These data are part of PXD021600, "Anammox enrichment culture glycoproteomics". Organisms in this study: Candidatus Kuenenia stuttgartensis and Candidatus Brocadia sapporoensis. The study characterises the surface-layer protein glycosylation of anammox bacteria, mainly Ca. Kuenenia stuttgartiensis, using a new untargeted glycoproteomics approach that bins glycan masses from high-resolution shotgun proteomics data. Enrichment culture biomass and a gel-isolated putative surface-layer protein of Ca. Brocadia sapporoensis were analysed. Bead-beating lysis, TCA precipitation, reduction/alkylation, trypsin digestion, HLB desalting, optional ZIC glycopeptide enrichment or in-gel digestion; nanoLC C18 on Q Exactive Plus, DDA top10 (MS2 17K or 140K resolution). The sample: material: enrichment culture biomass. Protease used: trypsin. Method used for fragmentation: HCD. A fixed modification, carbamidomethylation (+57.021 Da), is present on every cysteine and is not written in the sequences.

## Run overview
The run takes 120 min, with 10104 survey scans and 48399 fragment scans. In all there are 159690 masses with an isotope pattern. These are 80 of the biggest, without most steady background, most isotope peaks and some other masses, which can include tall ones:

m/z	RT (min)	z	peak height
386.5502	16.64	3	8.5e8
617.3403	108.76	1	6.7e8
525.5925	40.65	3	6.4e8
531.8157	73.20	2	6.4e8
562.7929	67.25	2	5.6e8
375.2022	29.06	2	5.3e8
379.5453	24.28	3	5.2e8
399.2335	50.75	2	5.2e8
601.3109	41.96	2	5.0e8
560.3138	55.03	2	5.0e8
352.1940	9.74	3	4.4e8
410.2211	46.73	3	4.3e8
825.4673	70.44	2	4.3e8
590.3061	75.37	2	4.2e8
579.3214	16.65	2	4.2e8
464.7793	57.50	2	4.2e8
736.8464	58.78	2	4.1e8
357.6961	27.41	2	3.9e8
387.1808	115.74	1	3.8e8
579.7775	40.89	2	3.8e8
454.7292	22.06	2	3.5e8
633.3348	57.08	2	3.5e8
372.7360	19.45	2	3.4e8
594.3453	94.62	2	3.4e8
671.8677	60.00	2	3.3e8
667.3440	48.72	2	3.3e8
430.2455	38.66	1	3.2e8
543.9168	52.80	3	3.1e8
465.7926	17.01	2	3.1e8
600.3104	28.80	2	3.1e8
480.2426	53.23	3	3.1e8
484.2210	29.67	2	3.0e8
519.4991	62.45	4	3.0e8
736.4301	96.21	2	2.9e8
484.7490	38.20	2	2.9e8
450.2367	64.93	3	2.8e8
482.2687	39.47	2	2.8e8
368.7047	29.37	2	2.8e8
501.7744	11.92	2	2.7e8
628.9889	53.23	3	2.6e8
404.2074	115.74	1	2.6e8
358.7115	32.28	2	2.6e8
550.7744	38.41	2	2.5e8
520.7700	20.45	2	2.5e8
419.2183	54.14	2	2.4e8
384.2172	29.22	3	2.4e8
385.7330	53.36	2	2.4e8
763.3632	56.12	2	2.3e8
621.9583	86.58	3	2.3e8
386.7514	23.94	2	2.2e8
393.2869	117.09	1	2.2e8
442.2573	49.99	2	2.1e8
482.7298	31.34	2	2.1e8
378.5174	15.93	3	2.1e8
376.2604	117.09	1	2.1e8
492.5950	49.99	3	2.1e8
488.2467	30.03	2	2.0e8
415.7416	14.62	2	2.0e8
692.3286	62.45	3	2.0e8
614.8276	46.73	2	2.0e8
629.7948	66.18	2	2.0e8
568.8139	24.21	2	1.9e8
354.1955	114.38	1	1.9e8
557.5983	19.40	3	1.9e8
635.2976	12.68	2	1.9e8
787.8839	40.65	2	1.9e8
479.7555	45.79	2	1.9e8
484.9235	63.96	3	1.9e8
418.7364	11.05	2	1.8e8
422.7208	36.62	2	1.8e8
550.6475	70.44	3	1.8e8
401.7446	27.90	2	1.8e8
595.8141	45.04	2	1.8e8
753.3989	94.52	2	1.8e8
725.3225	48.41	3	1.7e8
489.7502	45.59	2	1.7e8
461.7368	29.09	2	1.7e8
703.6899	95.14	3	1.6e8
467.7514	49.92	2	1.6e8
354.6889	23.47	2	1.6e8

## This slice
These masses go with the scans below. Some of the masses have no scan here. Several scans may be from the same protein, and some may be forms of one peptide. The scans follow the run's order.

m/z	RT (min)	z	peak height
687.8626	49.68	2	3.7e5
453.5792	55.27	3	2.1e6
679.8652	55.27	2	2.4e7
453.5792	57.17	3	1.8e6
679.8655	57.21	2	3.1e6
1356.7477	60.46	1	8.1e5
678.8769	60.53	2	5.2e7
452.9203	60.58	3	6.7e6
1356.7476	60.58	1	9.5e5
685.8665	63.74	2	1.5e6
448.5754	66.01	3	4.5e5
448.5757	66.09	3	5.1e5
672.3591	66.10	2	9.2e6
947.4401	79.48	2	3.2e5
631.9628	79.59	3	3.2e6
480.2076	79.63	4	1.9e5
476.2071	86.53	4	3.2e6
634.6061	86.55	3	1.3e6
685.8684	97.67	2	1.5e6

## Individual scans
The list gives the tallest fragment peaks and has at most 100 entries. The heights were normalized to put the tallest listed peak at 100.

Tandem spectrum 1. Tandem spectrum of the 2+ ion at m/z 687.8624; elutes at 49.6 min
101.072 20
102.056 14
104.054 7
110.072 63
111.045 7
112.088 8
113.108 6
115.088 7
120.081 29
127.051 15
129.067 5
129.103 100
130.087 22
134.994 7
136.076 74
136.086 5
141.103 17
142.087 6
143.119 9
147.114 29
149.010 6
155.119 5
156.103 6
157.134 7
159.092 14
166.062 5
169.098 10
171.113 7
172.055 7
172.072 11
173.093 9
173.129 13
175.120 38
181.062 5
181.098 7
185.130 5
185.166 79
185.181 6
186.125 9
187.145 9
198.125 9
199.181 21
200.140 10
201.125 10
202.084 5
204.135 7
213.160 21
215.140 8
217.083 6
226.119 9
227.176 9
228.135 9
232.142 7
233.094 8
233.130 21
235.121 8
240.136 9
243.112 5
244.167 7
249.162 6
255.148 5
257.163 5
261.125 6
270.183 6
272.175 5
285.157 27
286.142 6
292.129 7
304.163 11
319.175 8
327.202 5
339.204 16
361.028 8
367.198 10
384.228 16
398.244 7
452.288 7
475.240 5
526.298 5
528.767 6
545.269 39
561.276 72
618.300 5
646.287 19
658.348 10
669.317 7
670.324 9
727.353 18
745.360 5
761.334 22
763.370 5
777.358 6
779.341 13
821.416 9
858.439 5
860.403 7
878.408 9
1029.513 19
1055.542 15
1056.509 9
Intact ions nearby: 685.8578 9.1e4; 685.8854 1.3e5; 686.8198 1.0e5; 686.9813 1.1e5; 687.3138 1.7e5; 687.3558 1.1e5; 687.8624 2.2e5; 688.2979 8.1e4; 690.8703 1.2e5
Peak assignments:
Imm-Q	101.072
Imm-R-NH3	112.088
Imm-W	159.092
y1+	175.120
a2+	185.166
b2+	213.160
y2+	232.142
b3+	270.183
internal IGN	285.157
internal NLV	327.202
b4-NH3+	367.198
b4+	384.228
internal IGNL	398.244
y5+	561.276
y6-H2O+	761.334
y6+	779.341
y7-H2O+	860.403
y7+	878.408
Top candidate: VIGNLVW[+31.9898]SNQGR - 0.90
Protein: Putative outer membrane protein (OMP) (KSMBR1_1628, Q1PZX1, Kuenenia stuttgartiensis)

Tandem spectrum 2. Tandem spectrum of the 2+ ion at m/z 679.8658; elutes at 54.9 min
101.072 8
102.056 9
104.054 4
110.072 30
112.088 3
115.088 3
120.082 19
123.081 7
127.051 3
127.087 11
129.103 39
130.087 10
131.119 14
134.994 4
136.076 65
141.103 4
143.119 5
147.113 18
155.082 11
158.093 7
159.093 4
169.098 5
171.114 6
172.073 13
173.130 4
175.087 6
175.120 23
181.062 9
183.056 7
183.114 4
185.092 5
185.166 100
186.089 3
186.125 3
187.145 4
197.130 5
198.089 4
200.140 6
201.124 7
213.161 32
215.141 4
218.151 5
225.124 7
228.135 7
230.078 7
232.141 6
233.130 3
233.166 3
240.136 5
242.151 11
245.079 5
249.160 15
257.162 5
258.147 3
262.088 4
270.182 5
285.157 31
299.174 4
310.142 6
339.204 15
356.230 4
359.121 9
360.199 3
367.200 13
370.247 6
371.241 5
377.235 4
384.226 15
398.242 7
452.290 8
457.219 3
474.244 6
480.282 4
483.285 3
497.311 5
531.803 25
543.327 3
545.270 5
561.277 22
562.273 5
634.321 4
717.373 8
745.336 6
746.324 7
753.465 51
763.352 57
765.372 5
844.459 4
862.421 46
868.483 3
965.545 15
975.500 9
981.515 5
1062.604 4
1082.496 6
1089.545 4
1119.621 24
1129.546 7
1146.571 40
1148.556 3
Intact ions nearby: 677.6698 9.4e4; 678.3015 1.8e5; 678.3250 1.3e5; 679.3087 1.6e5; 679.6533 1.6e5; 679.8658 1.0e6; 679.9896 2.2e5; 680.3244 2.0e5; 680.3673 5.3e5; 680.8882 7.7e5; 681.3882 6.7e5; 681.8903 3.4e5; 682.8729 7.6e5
Compared with scan 1, the neutral mass is about 15.99 Da lighter. The peaks in common include scan 1's b2+, b3+, b4+, y1+, y2+ and y5+. Moved by the same mass: scan 1's y6+ to 763.352, y7+ to 862.421.
Peak assignments:
Imm-Q	101.072
Imm-R-NH3	112.088
y1-NH3+	158.093
Imm-W	159.093
y1+	175.120
a2+	185.166
b2+	213.161
y2+	232.141
b3+	270.182
internal IGN	285.157
a4+	356.230
y3+	360.199
b4-NH3+	367.200
b4+	384.226
internal IGNL	398.242
y4-NH3+	457.219
y4+	474.244
b5-NH3+	480.282
b5+	497.311
y5+	561.277
y6-H2O+	745.336
y6-NH3+	746.324
y6+	763.352
y7+	862.421
y8+	975.500
b9-H2O+	981.515
y9+	1089.545
y10-NH3+	1129.546
y10+	1146.571
Top candidate: VIGNLVW[+15.9949]SNQGR - 0.90
Protein: Putative outer membrane protein (OMP) (KSMBR1_1628, Q1PZX1, Kuenenia stuttgartiensis)

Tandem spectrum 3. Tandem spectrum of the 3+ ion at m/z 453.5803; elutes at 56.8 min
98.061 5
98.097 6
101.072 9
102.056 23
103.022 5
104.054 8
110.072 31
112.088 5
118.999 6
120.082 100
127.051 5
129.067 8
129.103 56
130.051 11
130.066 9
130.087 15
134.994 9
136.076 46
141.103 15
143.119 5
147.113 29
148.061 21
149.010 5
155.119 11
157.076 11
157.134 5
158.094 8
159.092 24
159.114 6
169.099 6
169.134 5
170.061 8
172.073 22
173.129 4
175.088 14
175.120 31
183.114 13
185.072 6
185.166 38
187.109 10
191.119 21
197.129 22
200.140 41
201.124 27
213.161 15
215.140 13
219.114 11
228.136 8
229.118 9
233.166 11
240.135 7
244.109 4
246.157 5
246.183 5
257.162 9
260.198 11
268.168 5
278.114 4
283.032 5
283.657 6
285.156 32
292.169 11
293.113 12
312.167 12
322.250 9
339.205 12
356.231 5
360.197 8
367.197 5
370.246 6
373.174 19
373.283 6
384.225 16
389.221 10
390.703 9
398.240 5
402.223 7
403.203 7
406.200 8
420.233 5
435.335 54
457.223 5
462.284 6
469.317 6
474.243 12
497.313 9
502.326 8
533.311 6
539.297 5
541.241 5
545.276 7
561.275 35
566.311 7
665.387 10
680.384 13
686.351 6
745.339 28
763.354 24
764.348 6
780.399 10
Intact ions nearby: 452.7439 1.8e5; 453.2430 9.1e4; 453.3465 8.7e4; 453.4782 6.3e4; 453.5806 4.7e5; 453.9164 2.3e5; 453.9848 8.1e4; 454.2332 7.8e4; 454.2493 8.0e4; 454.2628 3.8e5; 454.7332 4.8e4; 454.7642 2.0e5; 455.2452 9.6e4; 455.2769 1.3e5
The same neutral mass as scan 2, at another charge, but 2 min later. Shared peaks include scan 2's b2+, b4+, b5+, y1+, y3+, y4+, y5+ and y6+.
Peak assignments:
Imm-Q	101.072
Imm-R-NH3	112.088
y1-NH3+	158.094
Imm-W	159.092
y1+	175.120
a2+	185.166
b2+	213.161
internal IGN	285.156
a4+	356.231
y3+	360.197
b4-NH3+	367.197
y6-H2O++	373.174
b4+	384.225
internal IGNL	398.240
y4-NH3+	457.223
a5+	469.317
y4+	474.243
b5+	497.313
y9++	545.276
y5+	561.275
y6-H2O+	745.339
y6+	763.354
Top candidate: VIGNLVW[+15.9949]SNQGR - 0.90
Protein: Putative outer membrane protein (OMP) (KSMBR1_1628, Q1PZX1, Kuenenia stuttgartiensis)

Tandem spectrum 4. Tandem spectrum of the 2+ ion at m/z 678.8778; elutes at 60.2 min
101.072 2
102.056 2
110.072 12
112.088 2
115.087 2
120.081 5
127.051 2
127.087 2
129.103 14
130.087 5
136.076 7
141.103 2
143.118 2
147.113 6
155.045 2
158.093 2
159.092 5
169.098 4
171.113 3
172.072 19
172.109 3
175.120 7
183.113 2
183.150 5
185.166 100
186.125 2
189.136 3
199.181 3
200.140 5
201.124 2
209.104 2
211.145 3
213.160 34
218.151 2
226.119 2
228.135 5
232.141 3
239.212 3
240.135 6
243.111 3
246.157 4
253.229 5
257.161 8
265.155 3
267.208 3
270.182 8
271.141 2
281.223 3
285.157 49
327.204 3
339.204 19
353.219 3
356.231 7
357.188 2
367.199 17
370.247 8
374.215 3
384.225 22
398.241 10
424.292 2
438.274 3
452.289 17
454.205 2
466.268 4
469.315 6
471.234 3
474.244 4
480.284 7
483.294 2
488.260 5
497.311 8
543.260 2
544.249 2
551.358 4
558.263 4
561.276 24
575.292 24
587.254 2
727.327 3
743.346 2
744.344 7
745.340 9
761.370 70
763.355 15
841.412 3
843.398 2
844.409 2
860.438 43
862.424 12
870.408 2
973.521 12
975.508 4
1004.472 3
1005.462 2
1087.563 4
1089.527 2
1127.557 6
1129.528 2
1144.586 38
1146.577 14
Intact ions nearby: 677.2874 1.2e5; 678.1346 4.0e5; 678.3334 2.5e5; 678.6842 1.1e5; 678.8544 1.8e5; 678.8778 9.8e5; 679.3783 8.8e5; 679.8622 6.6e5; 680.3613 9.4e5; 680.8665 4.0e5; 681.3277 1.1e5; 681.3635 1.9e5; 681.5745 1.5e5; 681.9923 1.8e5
Against scan 2, the neutral mass is about 1.98 Da lighter. The peaks in common include scan 2's b2+, b3+, b4+ and b5+. Shifted by that mass: scan 2's y6+ to 761.370, y7+ to 860.438, y8+ to 973.521, y9+ to 1087.563, y10+ to 1144.586.
Peak assignments:
Imm-Q	101.072
internal IG-CO	143.118
Imm-W	159.092
internal IG	171.113
internal GN	172.072
y1-NH3+	172.109
a2+	185.166
y1+	189.136
internal NL-CO	200.140
b2+	213.160
internal NL	228.135
internal NQ	243.111
y2+	246.157
b3+	270.182
internal IGN	285.157
internal NLV	327.204
a4+	356.231
y3-NH3+	357.188
b4-NH3+	367.199
y3+	374.215
b4+	384.225
internal IGNL	398.241
a5+	469.315
y4-NH3+	471.234
b5-NH3+	480.284
y4+	488.260
b5+	497.311
y5-NH3+	558.263
y5+	575.292
y6-NH3+	744.344
y6+	761.370
y7+	860.438
y8+	973.521
y9+	1087.563
y10-NH3+	1127.557
y10+	1144.586
Top candidate: VIGNLVWSNQGR[+14.0157] - 0.85
Protein: Putative outer membrane protein (OMP) (KSMBR1_1628, Q1PZX1, Kuenenia stuttgartiensis)

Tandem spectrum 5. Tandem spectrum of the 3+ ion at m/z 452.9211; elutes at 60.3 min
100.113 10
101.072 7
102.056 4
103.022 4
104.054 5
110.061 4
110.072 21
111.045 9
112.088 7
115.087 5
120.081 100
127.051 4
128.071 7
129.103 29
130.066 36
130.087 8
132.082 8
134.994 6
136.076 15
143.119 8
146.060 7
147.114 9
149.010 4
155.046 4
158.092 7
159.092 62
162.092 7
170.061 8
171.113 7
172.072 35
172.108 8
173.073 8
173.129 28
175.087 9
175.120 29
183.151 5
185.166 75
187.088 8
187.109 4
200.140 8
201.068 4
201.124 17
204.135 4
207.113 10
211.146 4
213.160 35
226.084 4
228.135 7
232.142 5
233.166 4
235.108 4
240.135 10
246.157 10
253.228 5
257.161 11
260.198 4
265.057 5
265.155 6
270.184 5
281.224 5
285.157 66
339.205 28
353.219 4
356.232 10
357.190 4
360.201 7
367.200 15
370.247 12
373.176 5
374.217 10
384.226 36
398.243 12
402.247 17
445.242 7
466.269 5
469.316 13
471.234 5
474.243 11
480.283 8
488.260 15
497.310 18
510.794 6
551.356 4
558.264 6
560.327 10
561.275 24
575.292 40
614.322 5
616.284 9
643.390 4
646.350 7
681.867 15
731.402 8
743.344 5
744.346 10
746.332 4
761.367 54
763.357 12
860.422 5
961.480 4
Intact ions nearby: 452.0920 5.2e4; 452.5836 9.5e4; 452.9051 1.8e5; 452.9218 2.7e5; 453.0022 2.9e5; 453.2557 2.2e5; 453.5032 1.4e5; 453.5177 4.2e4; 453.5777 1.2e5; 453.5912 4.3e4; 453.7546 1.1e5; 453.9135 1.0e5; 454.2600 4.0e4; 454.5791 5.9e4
Peak assignments:
Imm-Q	101.072
Imm-W	159.092
y1-NH3+	172.108
a2+	185.166
b2+	213.160
y2+	246.157
b3+	270.184
internal IGN	285.157
a4+	356.232
y3-NH3+	357.190
b4-NH3+	367.200
y3+	374.217
b4+	384.226
internal IGNL	398.243
a5+	469.316
y4-NH3+	471.234
b5-NH3+	480.283
y4+	488.260
b5+	497.310
y5-NH3+	558.264
y5+	575.292
y6-NH3+	744.346
y6+	761.367
Top candidate: VIGNLVWSNQGR[+14.0157] - 0.30
Protein: Putative outer membrane protein (OMP) (KSMBR1_1628, Q1PZX1, Kuenenia stuttgartiensis), if the peptide is right

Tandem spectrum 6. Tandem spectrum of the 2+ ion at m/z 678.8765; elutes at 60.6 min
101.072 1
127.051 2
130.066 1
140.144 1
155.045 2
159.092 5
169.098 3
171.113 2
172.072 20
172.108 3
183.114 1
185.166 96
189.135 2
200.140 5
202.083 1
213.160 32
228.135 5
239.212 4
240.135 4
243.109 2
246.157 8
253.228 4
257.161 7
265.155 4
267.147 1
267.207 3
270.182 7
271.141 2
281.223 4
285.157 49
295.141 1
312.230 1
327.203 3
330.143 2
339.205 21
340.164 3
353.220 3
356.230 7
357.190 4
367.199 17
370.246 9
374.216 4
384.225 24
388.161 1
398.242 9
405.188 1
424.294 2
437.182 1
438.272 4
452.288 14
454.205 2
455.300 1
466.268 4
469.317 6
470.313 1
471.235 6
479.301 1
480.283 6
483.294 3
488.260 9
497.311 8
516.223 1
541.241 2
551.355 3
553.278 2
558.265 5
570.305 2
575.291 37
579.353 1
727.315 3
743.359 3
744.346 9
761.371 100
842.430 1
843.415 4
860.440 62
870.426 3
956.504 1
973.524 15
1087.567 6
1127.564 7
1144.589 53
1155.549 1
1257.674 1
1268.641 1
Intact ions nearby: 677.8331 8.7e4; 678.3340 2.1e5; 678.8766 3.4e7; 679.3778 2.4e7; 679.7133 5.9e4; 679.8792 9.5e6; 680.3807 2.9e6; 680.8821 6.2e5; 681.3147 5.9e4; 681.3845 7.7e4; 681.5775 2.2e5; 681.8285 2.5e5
The same precursor as scan 4 and at about the same time. Recurring here: scan 4's y3+, y4+, y5+, y6+, y7+, y8+, y9+ and y10+.
Peak assignments:
Imm-Q	101.072
Imm-W	159.092
internal IG	171.113
internal GN	172.072
y1-NH3+	172.108
a2+	185.166
y1+	189.135
internal NL-CO	200.140
internal SN	202.083
b2+	213.160
internal NL	228.135
internal NQ	243.109
y2+	246.157
b3+	270.182
internal IGN	285.157
internal NLV	327.203
internal SNQ	330.143
a4+	356.230
y3-NH3+	357.190
b4-NH3+	367.199
y3+	374.216
b4+	384.225
internal WSN	388.161
internal IGNL	398.242
a5+	469.317
y4-NH3+	471.235
b5-H2O+	479.301
b5-NH3+	480.283
y4+	488.260
b5+	497.311
internal WSNQ	516.223
y5-NH3+	558.265
y5+	575.291
b6-NH3+	579.353
y6-H2O+	743.359
y6-NH3+	744.346
y6+	761.371
y7-H2O+	842.430
y7-NH3+	843.415
y7+	860.440
y8-NH3+	956.504
y8+	973.524
y9+	1087.567
y10-NH3+	1127.564
y10+	1144.589
y11+	1257.674
Top candidate: VIGNLVWSNQGR[+14.0157] - 0.90
Protein: Putative outer membrane protein (OMP) (KSMBR1_1628, Q1PZX1, Kuenenia stuttgartiensis)

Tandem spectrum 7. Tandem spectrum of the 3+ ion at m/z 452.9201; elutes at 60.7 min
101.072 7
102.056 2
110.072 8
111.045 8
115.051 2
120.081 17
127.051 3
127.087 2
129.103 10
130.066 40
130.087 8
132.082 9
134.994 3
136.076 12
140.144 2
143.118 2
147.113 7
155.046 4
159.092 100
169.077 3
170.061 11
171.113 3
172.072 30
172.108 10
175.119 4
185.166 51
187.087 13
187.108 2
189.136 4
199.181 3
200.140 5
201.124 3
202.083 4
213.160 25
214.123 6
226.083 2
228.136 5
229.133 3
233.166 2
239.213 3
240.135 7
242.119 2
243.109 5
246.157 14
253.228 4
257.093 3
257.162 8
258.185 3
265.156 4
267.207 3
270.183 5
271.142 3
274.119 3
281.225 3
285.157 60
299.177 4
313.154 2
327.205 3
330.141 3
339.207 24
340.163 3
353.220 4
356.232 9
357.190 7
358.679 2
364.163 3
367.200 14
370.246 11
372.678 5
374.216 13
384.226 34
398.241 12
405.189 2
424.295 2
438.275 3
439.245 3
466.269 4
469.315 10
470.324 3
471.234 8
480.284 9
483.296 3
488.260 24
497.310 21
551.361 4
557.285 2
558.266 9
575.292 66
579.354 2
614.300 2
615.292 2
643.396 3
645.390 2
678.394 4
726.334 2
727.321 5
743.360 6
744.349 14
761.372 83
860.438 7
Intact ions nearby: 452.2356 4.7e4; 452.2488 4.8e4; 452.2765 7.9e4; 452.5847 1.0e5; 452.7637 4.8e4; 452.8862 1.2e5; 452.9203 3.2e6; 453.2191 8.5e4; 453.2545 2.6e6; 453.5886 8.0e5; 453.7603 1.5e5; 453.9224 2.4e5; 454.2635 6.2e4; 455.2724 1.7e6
The same neutral mass as scan 6, at another charge and at about the same time. Recurring here: scan 6's b5+, y1+, y2+, y3+, y4+, y5+, y6+ and y7+.
Peak assignments:
Imm-Q	101.072
internal IG-CO	143.118
Imm-W	159.092
internal IG	171.113
internal GN	172.072
y1-NH3+	172.108
a2+	185.166
y1+	189.136
internal NL-CO	200.140
internal SN	202.083
b2+	213.160
internal NL	228.136
y2-NH3+	229.133
internal NQ	243.109
y2+	246.157
b3+	270.183
internal WS	274.119
internal IGN	285.157
internal NLV	327.205
internal SNQ	330.141
a4+	356.232
y3-NH3+	357.190
b4-NH3+	367.200
y6-NH3++	372.678
y3+	374.216
b4+	384.226
internal IGNL	398.241
a5+	469.315
y4-NH3+	471.234
b5-NH3+	480.284
y4+	488.260
b5+	497.310
y5-H2O+	557.285
y5-NH3+	558.266
y5+	575.292
b6-NH3+	579.354
y6-H2O+	743.360
y6-NH3+	744.349
y6+	761.372
y7+	860.438
Top candidate: VIGNLVWSNQGR[+14.0157] - 0.90
Protein: Putative outer membrane protein (OMP) (KSMBR1_1628, Q1PZX1, Kuenenia stuttgartiensis)

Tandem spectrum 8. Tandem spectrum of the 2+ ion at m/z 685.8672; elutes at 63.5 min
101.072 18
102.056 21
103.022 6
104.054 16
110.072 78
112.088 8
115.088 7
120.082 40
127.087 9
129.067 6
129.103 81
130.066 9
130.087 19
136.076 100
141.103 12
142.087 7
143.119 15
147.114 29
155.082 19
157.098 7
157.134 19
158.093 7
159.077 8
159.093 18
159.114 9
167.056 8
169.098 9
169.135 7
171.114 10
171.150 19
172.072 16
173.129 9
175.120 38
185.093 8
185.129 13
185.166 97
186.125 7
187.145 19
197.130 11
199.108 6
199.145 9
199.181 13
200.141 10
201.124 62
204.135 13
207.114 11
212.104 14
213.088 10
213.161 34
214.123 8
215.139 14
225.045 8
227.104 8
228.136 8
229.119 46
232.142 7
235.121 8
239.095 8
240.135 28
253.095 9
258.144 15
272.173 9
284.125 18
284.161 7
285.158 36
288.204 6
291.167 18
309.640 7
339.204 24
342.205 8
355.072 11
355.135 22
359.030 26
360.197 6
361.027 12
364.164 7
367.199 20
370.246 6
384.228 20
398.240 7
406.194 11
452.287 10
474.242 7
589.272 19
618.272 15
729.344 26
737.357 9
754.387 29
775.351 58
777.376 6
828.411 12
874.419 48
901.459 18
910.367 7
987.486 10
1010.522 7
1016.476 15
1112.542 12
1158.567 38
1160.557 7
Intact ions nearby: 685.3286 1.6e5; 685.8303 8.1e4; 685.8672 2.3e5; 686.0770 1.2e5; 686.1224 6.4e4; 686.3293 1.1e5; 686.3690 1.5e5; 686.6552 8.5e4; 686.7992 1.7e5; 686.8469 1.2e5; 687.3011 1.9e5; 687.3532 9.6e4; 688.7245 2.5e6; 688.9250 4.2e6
Against scan 1, the neutral mass is about 3.99 Da lighter. Recurring here: scan 1's b2+, b4+, y1+ and y2+. Shifted by that mass: scan 1's y6+ to 775.351, y7+ to 874.419.
Peak assignments:
Imm-Q	101.072
Imm-R-NH3	112.088
y1-NH3+	158.093
Imm-W	159.093
y1+	175.120
a2+	185.166
b2+	213.161
y2+	232.142
internal IGN	285.158
y3+	360.197
b4-NH3+	367.199
b4+	384.228
internal IGNL	398.240
y4+	474.242
y5+	589.272
y6+	775.351
y7+	874.419
y10+	1158.567
Top candidate: VIGNLVWS[+27.9949]NQGR - 0.90
Protein: Putative outer membrane protein (OMP) (KSMBR1_1628, Q1PZX1, Kuenenia stuttgartiensis)

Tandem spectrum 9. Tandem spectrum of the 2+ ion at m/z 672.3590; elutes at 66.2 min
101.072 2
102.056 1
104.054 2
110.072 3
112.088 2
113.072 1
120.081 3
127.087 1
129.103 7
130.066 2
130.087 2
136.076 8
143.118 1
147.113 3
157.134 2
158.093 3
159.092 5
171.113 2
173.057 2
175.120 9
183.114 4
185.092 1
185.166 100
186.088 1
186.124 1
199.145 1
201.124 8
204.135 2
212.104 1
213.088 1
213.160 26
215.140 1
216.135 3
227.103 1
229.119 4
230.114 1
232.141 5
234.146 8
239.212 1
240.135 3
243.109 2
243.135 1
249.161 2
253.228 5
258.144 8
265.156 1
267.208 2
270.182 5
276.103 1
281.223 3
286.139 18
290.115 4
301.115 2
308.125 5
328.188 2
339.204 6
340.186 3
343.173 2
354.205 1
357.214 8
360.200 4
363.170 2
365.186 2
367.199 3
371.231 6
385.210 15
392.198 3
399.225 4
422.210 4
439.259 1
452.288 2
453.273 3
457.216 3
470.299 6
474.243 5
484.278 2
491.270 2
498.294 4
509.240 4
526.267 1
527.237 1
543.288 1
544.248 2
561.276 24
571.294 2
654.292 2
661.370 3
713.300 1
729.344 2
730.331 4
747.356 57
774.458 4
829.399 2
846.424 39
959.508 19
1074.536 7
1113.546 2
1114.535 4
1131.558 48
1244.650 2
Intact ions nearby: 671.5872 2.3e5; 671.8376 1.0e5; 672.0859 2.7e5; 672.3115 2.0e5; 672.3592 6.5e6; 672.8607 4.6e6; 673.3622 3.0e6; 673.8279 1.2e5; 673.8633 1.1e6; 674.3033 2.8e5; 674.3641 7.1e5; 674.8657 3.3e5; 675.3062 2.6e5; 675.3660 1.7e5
Compared with scan 6, this peptide measures about 13.03 Da lighter. The peaks in common include scan 6's b2+ and b3+. Shifted by that mass: that scan's y9+ to 1074.536, y10+ to 1131.558, y11+ to 1244.650.
Peak assignments:
Imm-Q	101.072
Imm-R-NH3	112.088
internal IG-CO	143.118
y1-NH3+	158.093
Imm-W	159.092
internal IG	171.113
internal GN[+0.9840]	173.057
y1+	175.120
a2+	185.166
internal QG	186.088
internal N[+0.9840]L-CO	201.124
b2+	213.160
internal N[+0.9840]L	229.119
y2+	232.141
internal NQ	243.109
b3+	270.182
internal IGN[+0.9840]	286.139
internal N[+0.9840]LV	328.188
y3-NH3+	343.173
a4+	357.214
y3+	360.200
b4-H2O+	367.199
b4+	385.210
internal IGN[+0.9840]L	399.225
y4-NH3+	457.216
a5+	470.299
y4+	474.243
b5+	498.294
y5-NH3+	544.248
y5+	561.276
y6-H2O+	729.344
y6-NH3+	730.331
y6+	747.356
y7-NH3+	829.399
y7+	846.424
y8+	959.508
y9+	1074.536
y10-H2O+	1113.546
y10-NH3+	1114.535
y10+	1131.558
y11+	1244.650
Top candidate: VIGN[+0.9840]LVWSNQGR - 0.99
Protein: Putative outer membrane protein (OMP) (KSMBR1_1628, Q1PZX1, Kuenenia stuttgartiensis)

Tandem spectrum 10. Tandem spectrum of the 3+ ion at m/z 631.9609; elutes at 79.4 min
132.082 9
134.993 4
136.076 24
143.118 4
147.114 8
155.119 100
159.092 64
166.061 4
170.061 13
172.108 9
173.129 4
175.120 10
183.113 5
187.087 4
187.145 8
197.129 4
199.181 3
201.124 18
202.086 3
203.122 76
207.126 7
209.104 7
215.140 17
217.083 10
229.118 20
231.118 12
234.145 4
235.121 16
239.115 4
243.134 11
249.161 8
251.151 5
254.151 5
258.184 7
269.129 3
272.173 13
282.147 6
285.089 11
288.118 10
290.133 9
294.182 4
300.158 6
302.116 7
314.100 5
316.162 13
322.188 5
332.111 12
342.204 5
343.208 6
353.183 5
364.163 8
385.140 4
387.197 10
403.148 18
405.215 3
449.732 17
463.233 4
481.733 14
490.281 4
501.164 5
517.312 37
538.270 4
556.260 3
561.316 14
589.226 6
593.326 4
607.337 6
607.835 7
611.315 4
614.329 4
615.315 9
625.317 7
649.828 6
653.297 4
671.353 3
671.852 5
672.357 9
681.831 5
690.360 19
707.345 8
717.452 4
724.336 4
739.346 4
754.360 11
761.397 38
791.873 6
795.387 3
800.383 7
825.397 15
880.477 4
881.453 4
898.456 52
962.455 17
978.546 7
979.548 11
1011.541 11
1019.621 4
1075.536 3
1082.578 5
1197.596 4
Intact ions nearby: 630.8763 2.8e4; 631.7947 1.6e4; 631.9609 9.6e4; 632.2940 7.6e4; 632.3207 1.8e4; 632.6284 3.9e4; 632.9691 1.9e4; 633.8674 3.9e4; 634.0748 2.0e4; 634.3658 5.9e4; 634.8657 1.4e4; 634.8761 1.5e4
Peak assignments:
Imm-W	159.092
y1-NH3+	172.108
a2+	203.122
b2+	231.118
y4-NH3++	269.129
y2-CH4SO+	272.173
internal TDA	288.118
internal DAI	300.158
internal DTD-H2O	314.100
internal AIH	322.188
internal DTD	332.111
y3-CH4SO+	343.208
internal DTDA	403.148
y8-CH4SO++	449.732
y8++	481.733
y4-CH4SO+	490.281
y9++	538.270
y5-CH4SO+	561.316
y5+	625.317
y12-CH4SO++	649.828
y12++	681.831
y6-CH4SO+	690.360
y13-CH4SO++	707.345
y13++	739.346
y6+	754.360
y7-CH4SO+	761.397
y7+	825.397
y8-CH4SO+	898.456
y8+	962.455
y9-CH4SO+	1011.541
y9+	1075.536
y10-CH4SO+	1082.578
Top candidate: VMWDTDAIHAEAFAM[+15.9949]R[+14.0157] - 0.35; alternatively VMWDTDAIHAE[+14.0157]AFAM[+15.9949]R - 0.25
These differ only in where the modification sits.
Protein: Putative outer membrane protein (OMP) (KSMBR1_1628, Q1PZX1, Kuenenia stuttgartiensis), if the peptide is right

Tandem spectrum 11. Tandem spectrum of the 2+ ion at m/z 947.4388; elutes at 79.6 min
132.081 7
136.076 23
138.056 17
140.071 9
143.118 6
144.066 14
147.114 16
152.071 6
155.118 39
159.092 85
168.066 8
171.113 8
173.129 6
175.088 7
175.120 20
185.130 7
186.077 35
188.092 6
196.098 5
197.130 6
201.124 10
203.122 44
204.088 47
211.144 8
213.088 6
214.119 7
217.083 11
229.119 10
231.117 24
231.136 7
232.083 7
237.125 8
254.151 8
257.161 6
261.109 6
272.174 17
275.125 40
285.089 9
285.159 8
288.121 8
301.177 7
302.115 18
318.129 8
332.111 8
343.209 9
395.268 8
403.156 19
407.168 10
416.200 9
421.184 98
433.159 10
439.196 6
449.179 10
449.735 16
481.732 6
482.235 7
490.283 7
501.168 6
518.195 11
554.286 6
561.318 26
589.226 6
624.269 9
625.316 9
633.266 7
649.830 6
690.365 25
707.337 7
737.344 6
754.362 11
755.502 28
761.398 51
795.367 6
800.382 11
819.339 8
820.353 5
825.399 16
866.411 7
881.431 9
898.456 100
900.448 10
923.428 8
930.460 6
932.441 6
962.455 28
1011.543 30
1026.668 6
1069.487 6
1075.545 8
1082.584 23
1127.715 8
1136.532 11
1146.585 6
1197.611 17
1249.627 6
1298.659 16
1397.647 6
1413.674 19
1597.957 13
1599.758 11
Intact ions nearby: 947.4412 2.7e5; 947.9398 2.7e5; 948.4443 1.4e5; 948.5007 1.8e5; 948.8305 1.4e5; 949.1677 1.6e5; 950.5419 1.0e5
Peak assignments:
Imm-W	159.092
y1+	175.120
a2+	203.122
b2+	231.117
y8-CH4SO++	449.735
y8++	481.732
y8++ 13C	482.235
b5+	633.266
y6-CH4SO+	690.365
y6-NH3+	737.344
y6+	754.362
y7-CH4SO+	761.398
b7+	819.339
y7+	825.399
y8-CH4SO+	898.456
b8+	932.441
y8+	962.455
y9-CH4SO+	1011.543
b9+	1069.487
y9+	1075.545
y10-CH4SO+	1082.584
y10+	1146.585
y11-CH4SO+	1197.611
y12-CH4SO+	1298.659
y14-CH4SO+	1599.758
Top candidate: VMWDTDAIHAE[+14.0157]AFAM[+15.9949]R - 0.30; alternatively VMWDTDAIHAEAFAM[+15.9949]R[+14.0157] - 0.15
These differ only in where the modification sits.
Protein: Putative outer membrane protein (OMP) (KSMBR1_1628, Q1PZX1, Kuenenia stuttgartiensis), if the peptide is right

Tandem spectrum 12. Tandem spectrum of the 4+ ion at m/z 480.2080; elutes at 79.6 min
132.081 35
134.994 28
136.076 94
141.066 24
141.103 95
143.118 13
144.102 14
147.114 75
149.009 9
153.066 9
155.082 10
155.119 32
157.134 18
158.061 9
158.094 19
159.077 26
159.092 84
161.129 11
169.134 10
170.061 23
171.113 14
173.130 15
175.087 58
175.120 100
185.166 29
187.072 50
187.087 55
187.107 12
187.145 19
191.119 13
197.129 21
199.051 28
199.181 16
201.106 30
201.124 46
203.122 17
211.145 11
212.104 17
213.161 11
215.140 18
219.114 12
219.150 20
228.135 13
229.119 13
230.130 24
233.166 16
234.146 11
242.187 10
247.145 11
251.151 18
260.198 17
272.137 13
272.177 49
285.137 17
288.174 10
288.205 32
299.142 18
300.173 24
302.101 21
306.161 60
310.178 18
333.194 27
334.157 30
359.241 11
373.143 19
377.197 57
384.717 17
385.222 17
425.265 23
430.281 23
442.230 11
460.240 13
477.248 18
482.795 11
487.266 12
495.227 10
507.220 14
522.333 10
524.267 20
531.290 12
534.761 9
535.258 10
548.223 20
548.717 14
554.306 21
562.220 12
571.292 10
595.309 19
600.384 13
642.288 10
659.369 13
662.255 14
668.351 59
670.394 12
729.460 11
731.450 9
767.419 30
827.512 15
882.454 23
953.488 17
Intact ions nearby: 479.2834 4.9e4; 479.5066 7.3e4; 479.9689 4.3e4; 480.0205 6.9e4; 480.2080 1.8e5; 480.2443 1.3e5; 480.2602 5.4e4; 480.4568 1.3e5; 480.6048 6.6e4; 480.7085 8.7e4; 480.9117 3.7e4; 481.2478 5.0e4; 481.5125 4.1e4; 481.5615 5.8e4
Peak assignments:
y1-NH3+	158.094
Imm-W	159.092
y1+	175.120
a2+	203.122
y2+	306.161
y3+	377.197
y4+	524.267
b4+	548.223
b9++	562.220
y5+	595.309
b11++	662.255
Top candidate: VMW[+15.9949]DTDAIHAEAFAMR with a potassium ion in place of a proton (+37.956 Da); the site is not settled - 0.20; alternatively VM[+15.9949]WDTDAIHAEAFAMR with a potassium ion in place of a proton (+37.956 Da) (unlocalised) - 0.15
These differ only in where the modification sits.
Protein: Putative outer membrane protein (OMP) (KSMBR1_1628, Q1PZX1, Kuenenia stuttgartiensis), if the peptide is right

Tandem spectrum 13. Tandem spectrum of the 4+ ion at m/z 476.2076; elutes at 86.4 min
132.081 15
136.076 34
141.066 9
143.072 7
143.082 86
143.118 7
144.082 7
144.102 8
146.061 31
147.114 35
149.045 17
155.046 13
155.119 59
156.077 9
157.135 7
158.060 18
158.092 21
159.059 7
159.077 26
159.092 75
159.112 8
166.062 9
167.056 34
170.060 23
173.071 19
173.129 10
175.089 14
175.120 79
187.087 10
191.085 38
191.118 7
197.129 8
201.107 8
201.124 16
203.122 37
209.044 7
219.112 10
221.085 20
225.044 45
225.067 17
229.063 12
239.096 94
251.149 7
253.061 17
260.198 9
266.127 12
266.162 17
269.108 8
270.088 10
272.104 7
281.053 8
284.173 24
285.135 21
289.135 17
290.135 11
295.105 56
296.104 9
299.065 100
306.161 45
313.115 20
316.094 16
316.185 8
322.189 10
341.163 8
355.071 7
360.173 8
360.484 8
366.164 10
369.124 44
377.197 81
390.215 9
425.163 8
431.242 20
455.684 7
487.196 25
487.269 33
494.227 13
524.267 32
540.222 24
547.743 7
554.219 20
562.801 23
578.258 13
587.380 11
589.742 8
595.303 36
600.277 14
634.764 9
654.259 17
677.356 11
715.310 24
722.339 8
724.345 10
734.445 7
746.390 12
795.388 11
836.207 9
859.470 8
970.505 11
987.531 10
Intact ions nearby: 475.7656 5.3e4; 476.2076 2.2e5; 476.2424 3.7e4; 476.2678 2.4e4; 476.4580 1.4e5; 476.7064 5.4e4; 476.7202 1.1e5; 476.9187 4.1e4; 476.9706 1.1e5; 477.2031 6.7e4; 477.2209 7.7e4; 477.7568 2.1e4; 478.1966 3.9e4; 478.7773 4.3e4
Peak assignments:
y1-NH3+	158.092
Imm-W	159.092
y1+	175.120
a2+	203.122
y2-NH3+	289.135
y2+	306.161
internal AIH	322.189
y3-NH3+	360.173
y3+	377.197
y4+	524.267
b9++	554.219
b10++	589.742
y5+	595.303
b11++	654.259
y6+	724.345
y7+	795.388
Top candidate: VMWDTDAIHAEAFAMR with a calcium ion in place of two protons (+37.947 Da) (unlocalised) - 0.40
Protein: Putative outer membrane protein (OMP) (KSMBR1_1628, Q1PZX1, Kuenenia stuttgartiensis), if the peptide is right

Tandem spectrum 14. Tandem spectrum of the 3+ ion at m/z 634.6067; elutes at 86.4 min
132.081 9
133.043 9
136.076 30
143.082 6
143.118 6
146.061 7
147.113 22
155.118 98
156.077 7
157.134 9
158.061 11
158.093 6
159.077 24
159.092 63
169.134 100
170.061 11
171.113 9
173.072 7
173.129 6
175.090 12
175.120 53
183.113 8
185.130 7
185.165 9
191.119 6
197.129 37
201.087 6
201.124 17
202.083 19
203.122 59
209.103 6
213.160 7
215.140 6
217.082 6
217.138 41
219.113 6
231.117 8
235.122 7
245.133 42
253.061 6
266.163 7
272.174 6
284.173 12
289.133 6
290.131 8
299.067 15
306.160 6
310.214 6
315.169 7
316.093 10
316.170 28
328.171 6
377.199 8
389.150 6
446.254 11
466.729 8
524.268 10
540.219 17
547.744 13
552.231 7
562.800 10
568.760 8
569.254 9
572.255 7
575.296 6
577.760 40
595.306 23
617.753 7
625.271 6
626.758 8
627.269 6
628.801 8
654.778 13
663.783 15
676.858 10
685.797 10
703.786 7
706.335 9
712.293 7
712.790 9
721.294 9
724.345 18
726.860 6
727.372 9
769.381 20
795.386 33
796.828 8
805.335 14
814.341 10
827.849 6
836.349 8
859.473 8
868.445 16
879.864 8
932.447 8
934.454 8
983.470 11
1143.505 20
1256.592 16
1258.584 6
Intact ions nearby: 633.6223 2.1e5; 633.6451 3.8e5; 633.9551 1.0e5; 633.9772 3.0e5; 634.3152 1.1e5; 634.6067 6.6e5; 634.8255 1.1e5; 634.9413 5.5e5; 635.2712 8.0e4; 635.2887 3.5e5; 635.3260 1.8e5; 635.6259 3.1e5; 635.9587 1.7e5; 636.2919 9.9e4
Peak assignments:
y1-NH3+	158.093
Imm-W	159.092
y1+	175.120
a2+	203.122
b2+	231.117
y2-NH3+	289.133
y2+	306.160
y3+	377.199
y8++	466.729
y4+	524.268
y5+	595.306
y11-NH3++	626.758
y12++	685.797
y6-H2O+	706.335
y6+	724.345
y7+	795.386
y14-NH3++	827.849
y14++	836.349
y8+	932.447
Top candidate: VMWDTDAIHAEAFAMR with a calcium ion in place of two protons (+37.947 Da) (unlocalised) - 0.90
Protein: Putative outer membrane protein (OMP) (KSMBR1_1628, Q1PZX1, Kuenenia stuttgartiensis)

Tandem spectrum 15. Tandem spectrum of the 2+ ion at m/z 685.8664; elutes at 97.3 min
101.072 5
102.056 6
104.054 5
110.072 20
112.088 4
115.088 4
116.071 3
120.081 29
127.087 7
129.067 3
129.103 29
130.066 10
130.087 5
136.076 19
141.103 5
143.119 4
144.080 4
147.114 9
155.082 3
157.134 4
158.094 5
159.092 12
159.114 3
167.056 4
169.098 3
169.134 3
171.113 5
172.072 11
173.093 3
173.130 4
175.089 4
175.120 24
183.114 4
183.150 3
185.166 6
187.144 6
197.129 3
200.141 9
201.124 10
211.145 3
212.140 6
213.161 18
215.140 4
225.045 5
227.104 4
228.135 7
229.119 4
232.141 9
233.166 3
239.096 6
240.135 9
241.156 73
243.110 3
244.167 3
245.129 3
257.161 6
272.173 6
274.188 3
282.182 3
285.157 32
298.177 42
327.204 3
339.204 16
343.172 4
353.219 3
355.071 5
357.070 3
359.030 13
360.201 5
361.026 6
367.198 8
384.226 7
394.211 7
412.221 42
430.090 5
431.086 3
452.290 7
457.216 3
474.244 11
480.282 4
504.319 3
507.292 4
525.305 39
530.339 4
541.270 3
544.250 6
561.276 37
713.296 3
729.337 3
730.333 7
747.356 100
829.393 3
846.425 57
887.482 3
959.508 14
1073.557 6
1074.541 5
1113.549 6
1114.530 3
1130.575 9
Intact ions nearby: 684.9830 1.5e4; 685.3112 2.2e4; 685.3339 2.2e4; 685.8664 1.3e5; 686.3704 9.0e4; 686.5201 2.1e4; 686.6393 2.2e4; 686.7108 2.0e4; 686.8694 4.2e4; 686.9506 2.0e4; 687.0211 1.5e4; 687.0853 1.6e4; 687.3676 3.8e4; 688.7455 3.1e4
Same precursor as scan 8, but 34 min later. A modification may sit on another residue here, which would move the fragments between the two sites. The peaks in common include scan 8's y1+, y2+, y3+ and y4+.
Peak assignments:
Imm-Q	101.072
Imm-R-NH3	112.088
internal IG-CO	143.119
y1-NH3+	158.094
Imm-W	159.092
internal IG	171.113
internal GN	172.072
y1+	175.120
internal NL-CO	200.141
a2+	213.161
internal NL	228.135
y2+	232.141
b2+	241.156
internal NQ	243.110
internal IGN	285.157
b3+	298.177
internal NLV	327.204
y3-NH3+	343.172
y3+	360.201
a4+	384.226
b4-H2O+	394.211
b4+	412.221
y4-NH3+	457.216
y4+	474.244
b5-H2O+	507.292
b5+	525.305
y5-NH3+	544.250
y5+	561.276
y6-NH3+	730.333
y6+	747.356
y7-NH3+	829.393
y7+	846.425
y8+	959.508
y9+	1073.557
y10-NH3+	1113.549
y10+	1130.575
Top candidate: [+27.9949]-VIGNLVWSNQGR - 0.90
Protein: Putative outer membrane protein (OMP) (KSMBR1_1628, Q1PZX1, Kuenenia stuttgartiensis)

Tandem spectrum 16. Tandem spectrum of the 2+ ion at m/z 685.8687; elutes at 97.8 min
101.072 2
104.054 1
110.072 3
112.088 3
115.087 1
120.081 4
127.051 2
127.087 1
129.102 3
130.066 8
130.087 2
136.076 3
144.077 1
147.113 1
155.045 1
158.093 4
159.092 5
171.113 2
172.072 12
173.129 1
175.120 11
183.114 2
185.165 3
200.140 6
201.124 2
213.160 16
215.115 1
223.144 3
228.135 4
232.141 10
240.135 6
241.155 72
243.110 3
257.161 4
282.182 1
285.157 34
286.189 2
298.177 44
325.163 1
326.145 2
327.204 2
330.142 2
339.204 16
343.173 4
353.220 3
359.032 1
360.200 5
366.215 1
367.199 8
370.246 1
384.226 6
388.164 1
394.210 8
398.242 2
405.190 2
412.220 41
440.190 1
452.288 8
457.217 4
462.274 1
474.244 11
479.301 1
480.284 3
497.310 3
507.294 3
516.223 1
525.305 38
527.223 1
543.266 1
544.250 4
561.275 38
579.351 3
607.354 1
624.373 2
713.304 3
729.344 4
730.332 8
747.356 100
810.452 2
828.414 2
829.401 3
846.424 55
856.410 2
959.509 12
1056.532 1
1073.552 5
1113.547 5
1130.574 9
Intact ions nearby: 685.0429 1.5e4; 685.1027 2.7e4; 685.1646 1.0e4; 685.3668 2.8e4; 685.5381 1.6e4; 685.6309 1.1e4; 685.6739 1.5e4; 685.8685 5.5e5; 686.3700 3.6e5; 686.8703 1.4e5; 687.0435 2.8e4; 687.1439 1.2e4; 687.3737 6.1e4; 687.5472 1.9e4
The same precursor as scan 8, but 34 min later. A modification may sit on another residue here, which would move the fragments between the two sites. Shared peaks include scan 8's y1+, y2+, y3+ and y4+.
Peak assignments:
Imm-Q	101.072
Imm-R-NH3	112.088
internal GN-CO	144.077
y1-NH3+	158.093
Imm-W	159.092
internal IG	171.113
internal GN	172.072
y1+	175.120
internal NL-CO	200.140
a2+	213.160
y2-NH3+	215.115
b2-H2O+	223.144
internal NL	228.135
y2+	232.141
b2+	241.155
internal NQ	243.110
internal IGN	285.157
b3+	298.177
internal NLV	327.204
internal SNQ	330.142
y3-NH3+	343.173
y3+	360.200
a4+	384.226
internal WSN	388.164
b4-H2O+	394.210
internal IGNL	398.242
b4+	412.220
y4-NH3+	457.217
y4+	474.244
a5+	497.310
b5-H2O+	507.294
internal WSNQ	516.223
b5+	525.305
y5-H2O+	543.266
y5-NH3+	544.250
y5+	561.275
b6+	624.373
y6-H2O+	729.344
y6-NH3+	730.332
y6+	747.356
b7+	810.452
y7-H2O+	828.414
y7-NH3+	829.401
y7+	846.424
y8+	959.509
y9-NH3+	1056.532
y9+	1073.552
y10-NH3+	1113.547
y10+	1130.574
Top candidate: [+27.9949]-VIGNLVWSNQGR - 0.90
Protein: Putative outer membrane protein (OMP) (KSMBR1_1628, Q1PZX1, Kuenenia stuttgartiensis)

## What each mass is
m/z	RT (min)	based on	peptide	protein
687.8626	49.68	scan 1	VIGNLVW[+31.9898]SNQGR	Putative outer membrane protein (OMP) (Q1PZX1)
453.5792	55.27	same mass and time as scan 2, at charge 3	VIGNLVW[+15.9949]SNQGR	Putative outer membrane protein (OMP) (Q1PZX1)
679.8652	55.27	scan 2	VIGNLVW[+15.9949]SNQGR	Putative outer membrane protein (OMP) (Q1PZX1)
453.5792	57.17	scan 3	VIGNLVW[+15.9949]SNQGR	Putative outer membrane protein (OMP) (Q1PZX1)
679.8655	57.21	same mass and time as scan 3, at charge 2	VIGNLVW[+15.9949]SNQGR	Putative outer membrane protein (OMP) (Q1PZX1)
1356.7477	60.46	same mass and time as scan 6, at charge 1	VIGNLVWSNQGR[+14.0157]	Putative outer membrane protein (OMP) (Q1PZX1)
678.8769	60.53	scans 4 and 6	VIGNLVWSNQGR[+14.0157]	Putative outer membrane protein (OMP) (Q1PZX1)
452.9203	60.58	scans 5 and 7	VIGNLVWSNQGR[+14.0157]	Putative outer membrane protein (OMP) (Q1PZX1)
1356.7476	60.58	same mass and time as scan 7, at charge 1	VIGNLVWSNQGR[+14.0157]	Putative outer membrane protein (OMP) (Q1PZX1)
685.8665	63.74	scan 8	VIGNLVWS[+27.9949]NQGR	Putative outer membrane protein (OMP) (Q1PZX1)
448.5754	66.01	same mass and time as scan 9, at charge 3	VIGN[+0.9840]LVWSNQGR	Putative outer membrane protein (OMP) (Q1PZX1)
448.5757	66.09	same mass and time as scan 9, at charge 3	VIGN[+0.9840]LVWSNQGR	Putative outer membrane protein (OMP) (Q1PZX1)
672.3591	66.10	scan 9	VIGN[+0.9840]LVWSNQGR	Putative outer membrane protein (OMP) (Q1PZX1)
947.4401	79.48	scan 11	VMWDTDAIHAE[+14.0157]AFAM[+15.9949]R (only a guess)	Putative outer membrane protein (OMP) (Q1PZX1), if the peptide is right
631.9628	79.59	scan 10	VMWDTDAIHAEAFAM[+15.9949]R[+14.0157] (only a guess)	Putative outer membrane protein (OMP) (Q1PZX1), if the peptide is right
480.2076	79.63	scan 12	VMW[+15.9949]DTDAIHAEAFAMR with a potassium ion in place of a proton (+37.956 Da); the site is not settled (only a guess)	Putative outer membrane protein (OMP) (Q1PZX1), if the peptide is right
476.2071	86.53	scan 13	VMWDTDAIHAEAFAMR plus a calcium ion in place of two protons (+37.947 Da), site not determined (only a guess)	Putative outer membrane protein (OMP) (Q1PZX1), if the peptide is right
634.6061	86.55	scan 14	VMWDTDAIHAEAFAMR + a calcium ion in place of two protons (+37.947 Da) (site open)	Putative outer membrane protein (OMP) (Q1PZX1)
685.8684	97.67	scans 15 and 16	[+27.9949]-VIGNLVWSNQGR	Putative outer membrane protein (OMP) (Q1PZX1)

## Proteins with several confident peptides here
- Scans 1, 2, 3, 4, 6, 7, 8, 9, 14, 15 and 16: 2 peptides of Putative outer membrane protein (OMP) (KSMBR1_1628, Q1PZX1, Kuenenia stuttgartiensis). These scans cover residues 249-260 and 267-282 of its 556 residues. Scans 5, 10, 11, 12 and 13 may belong here too.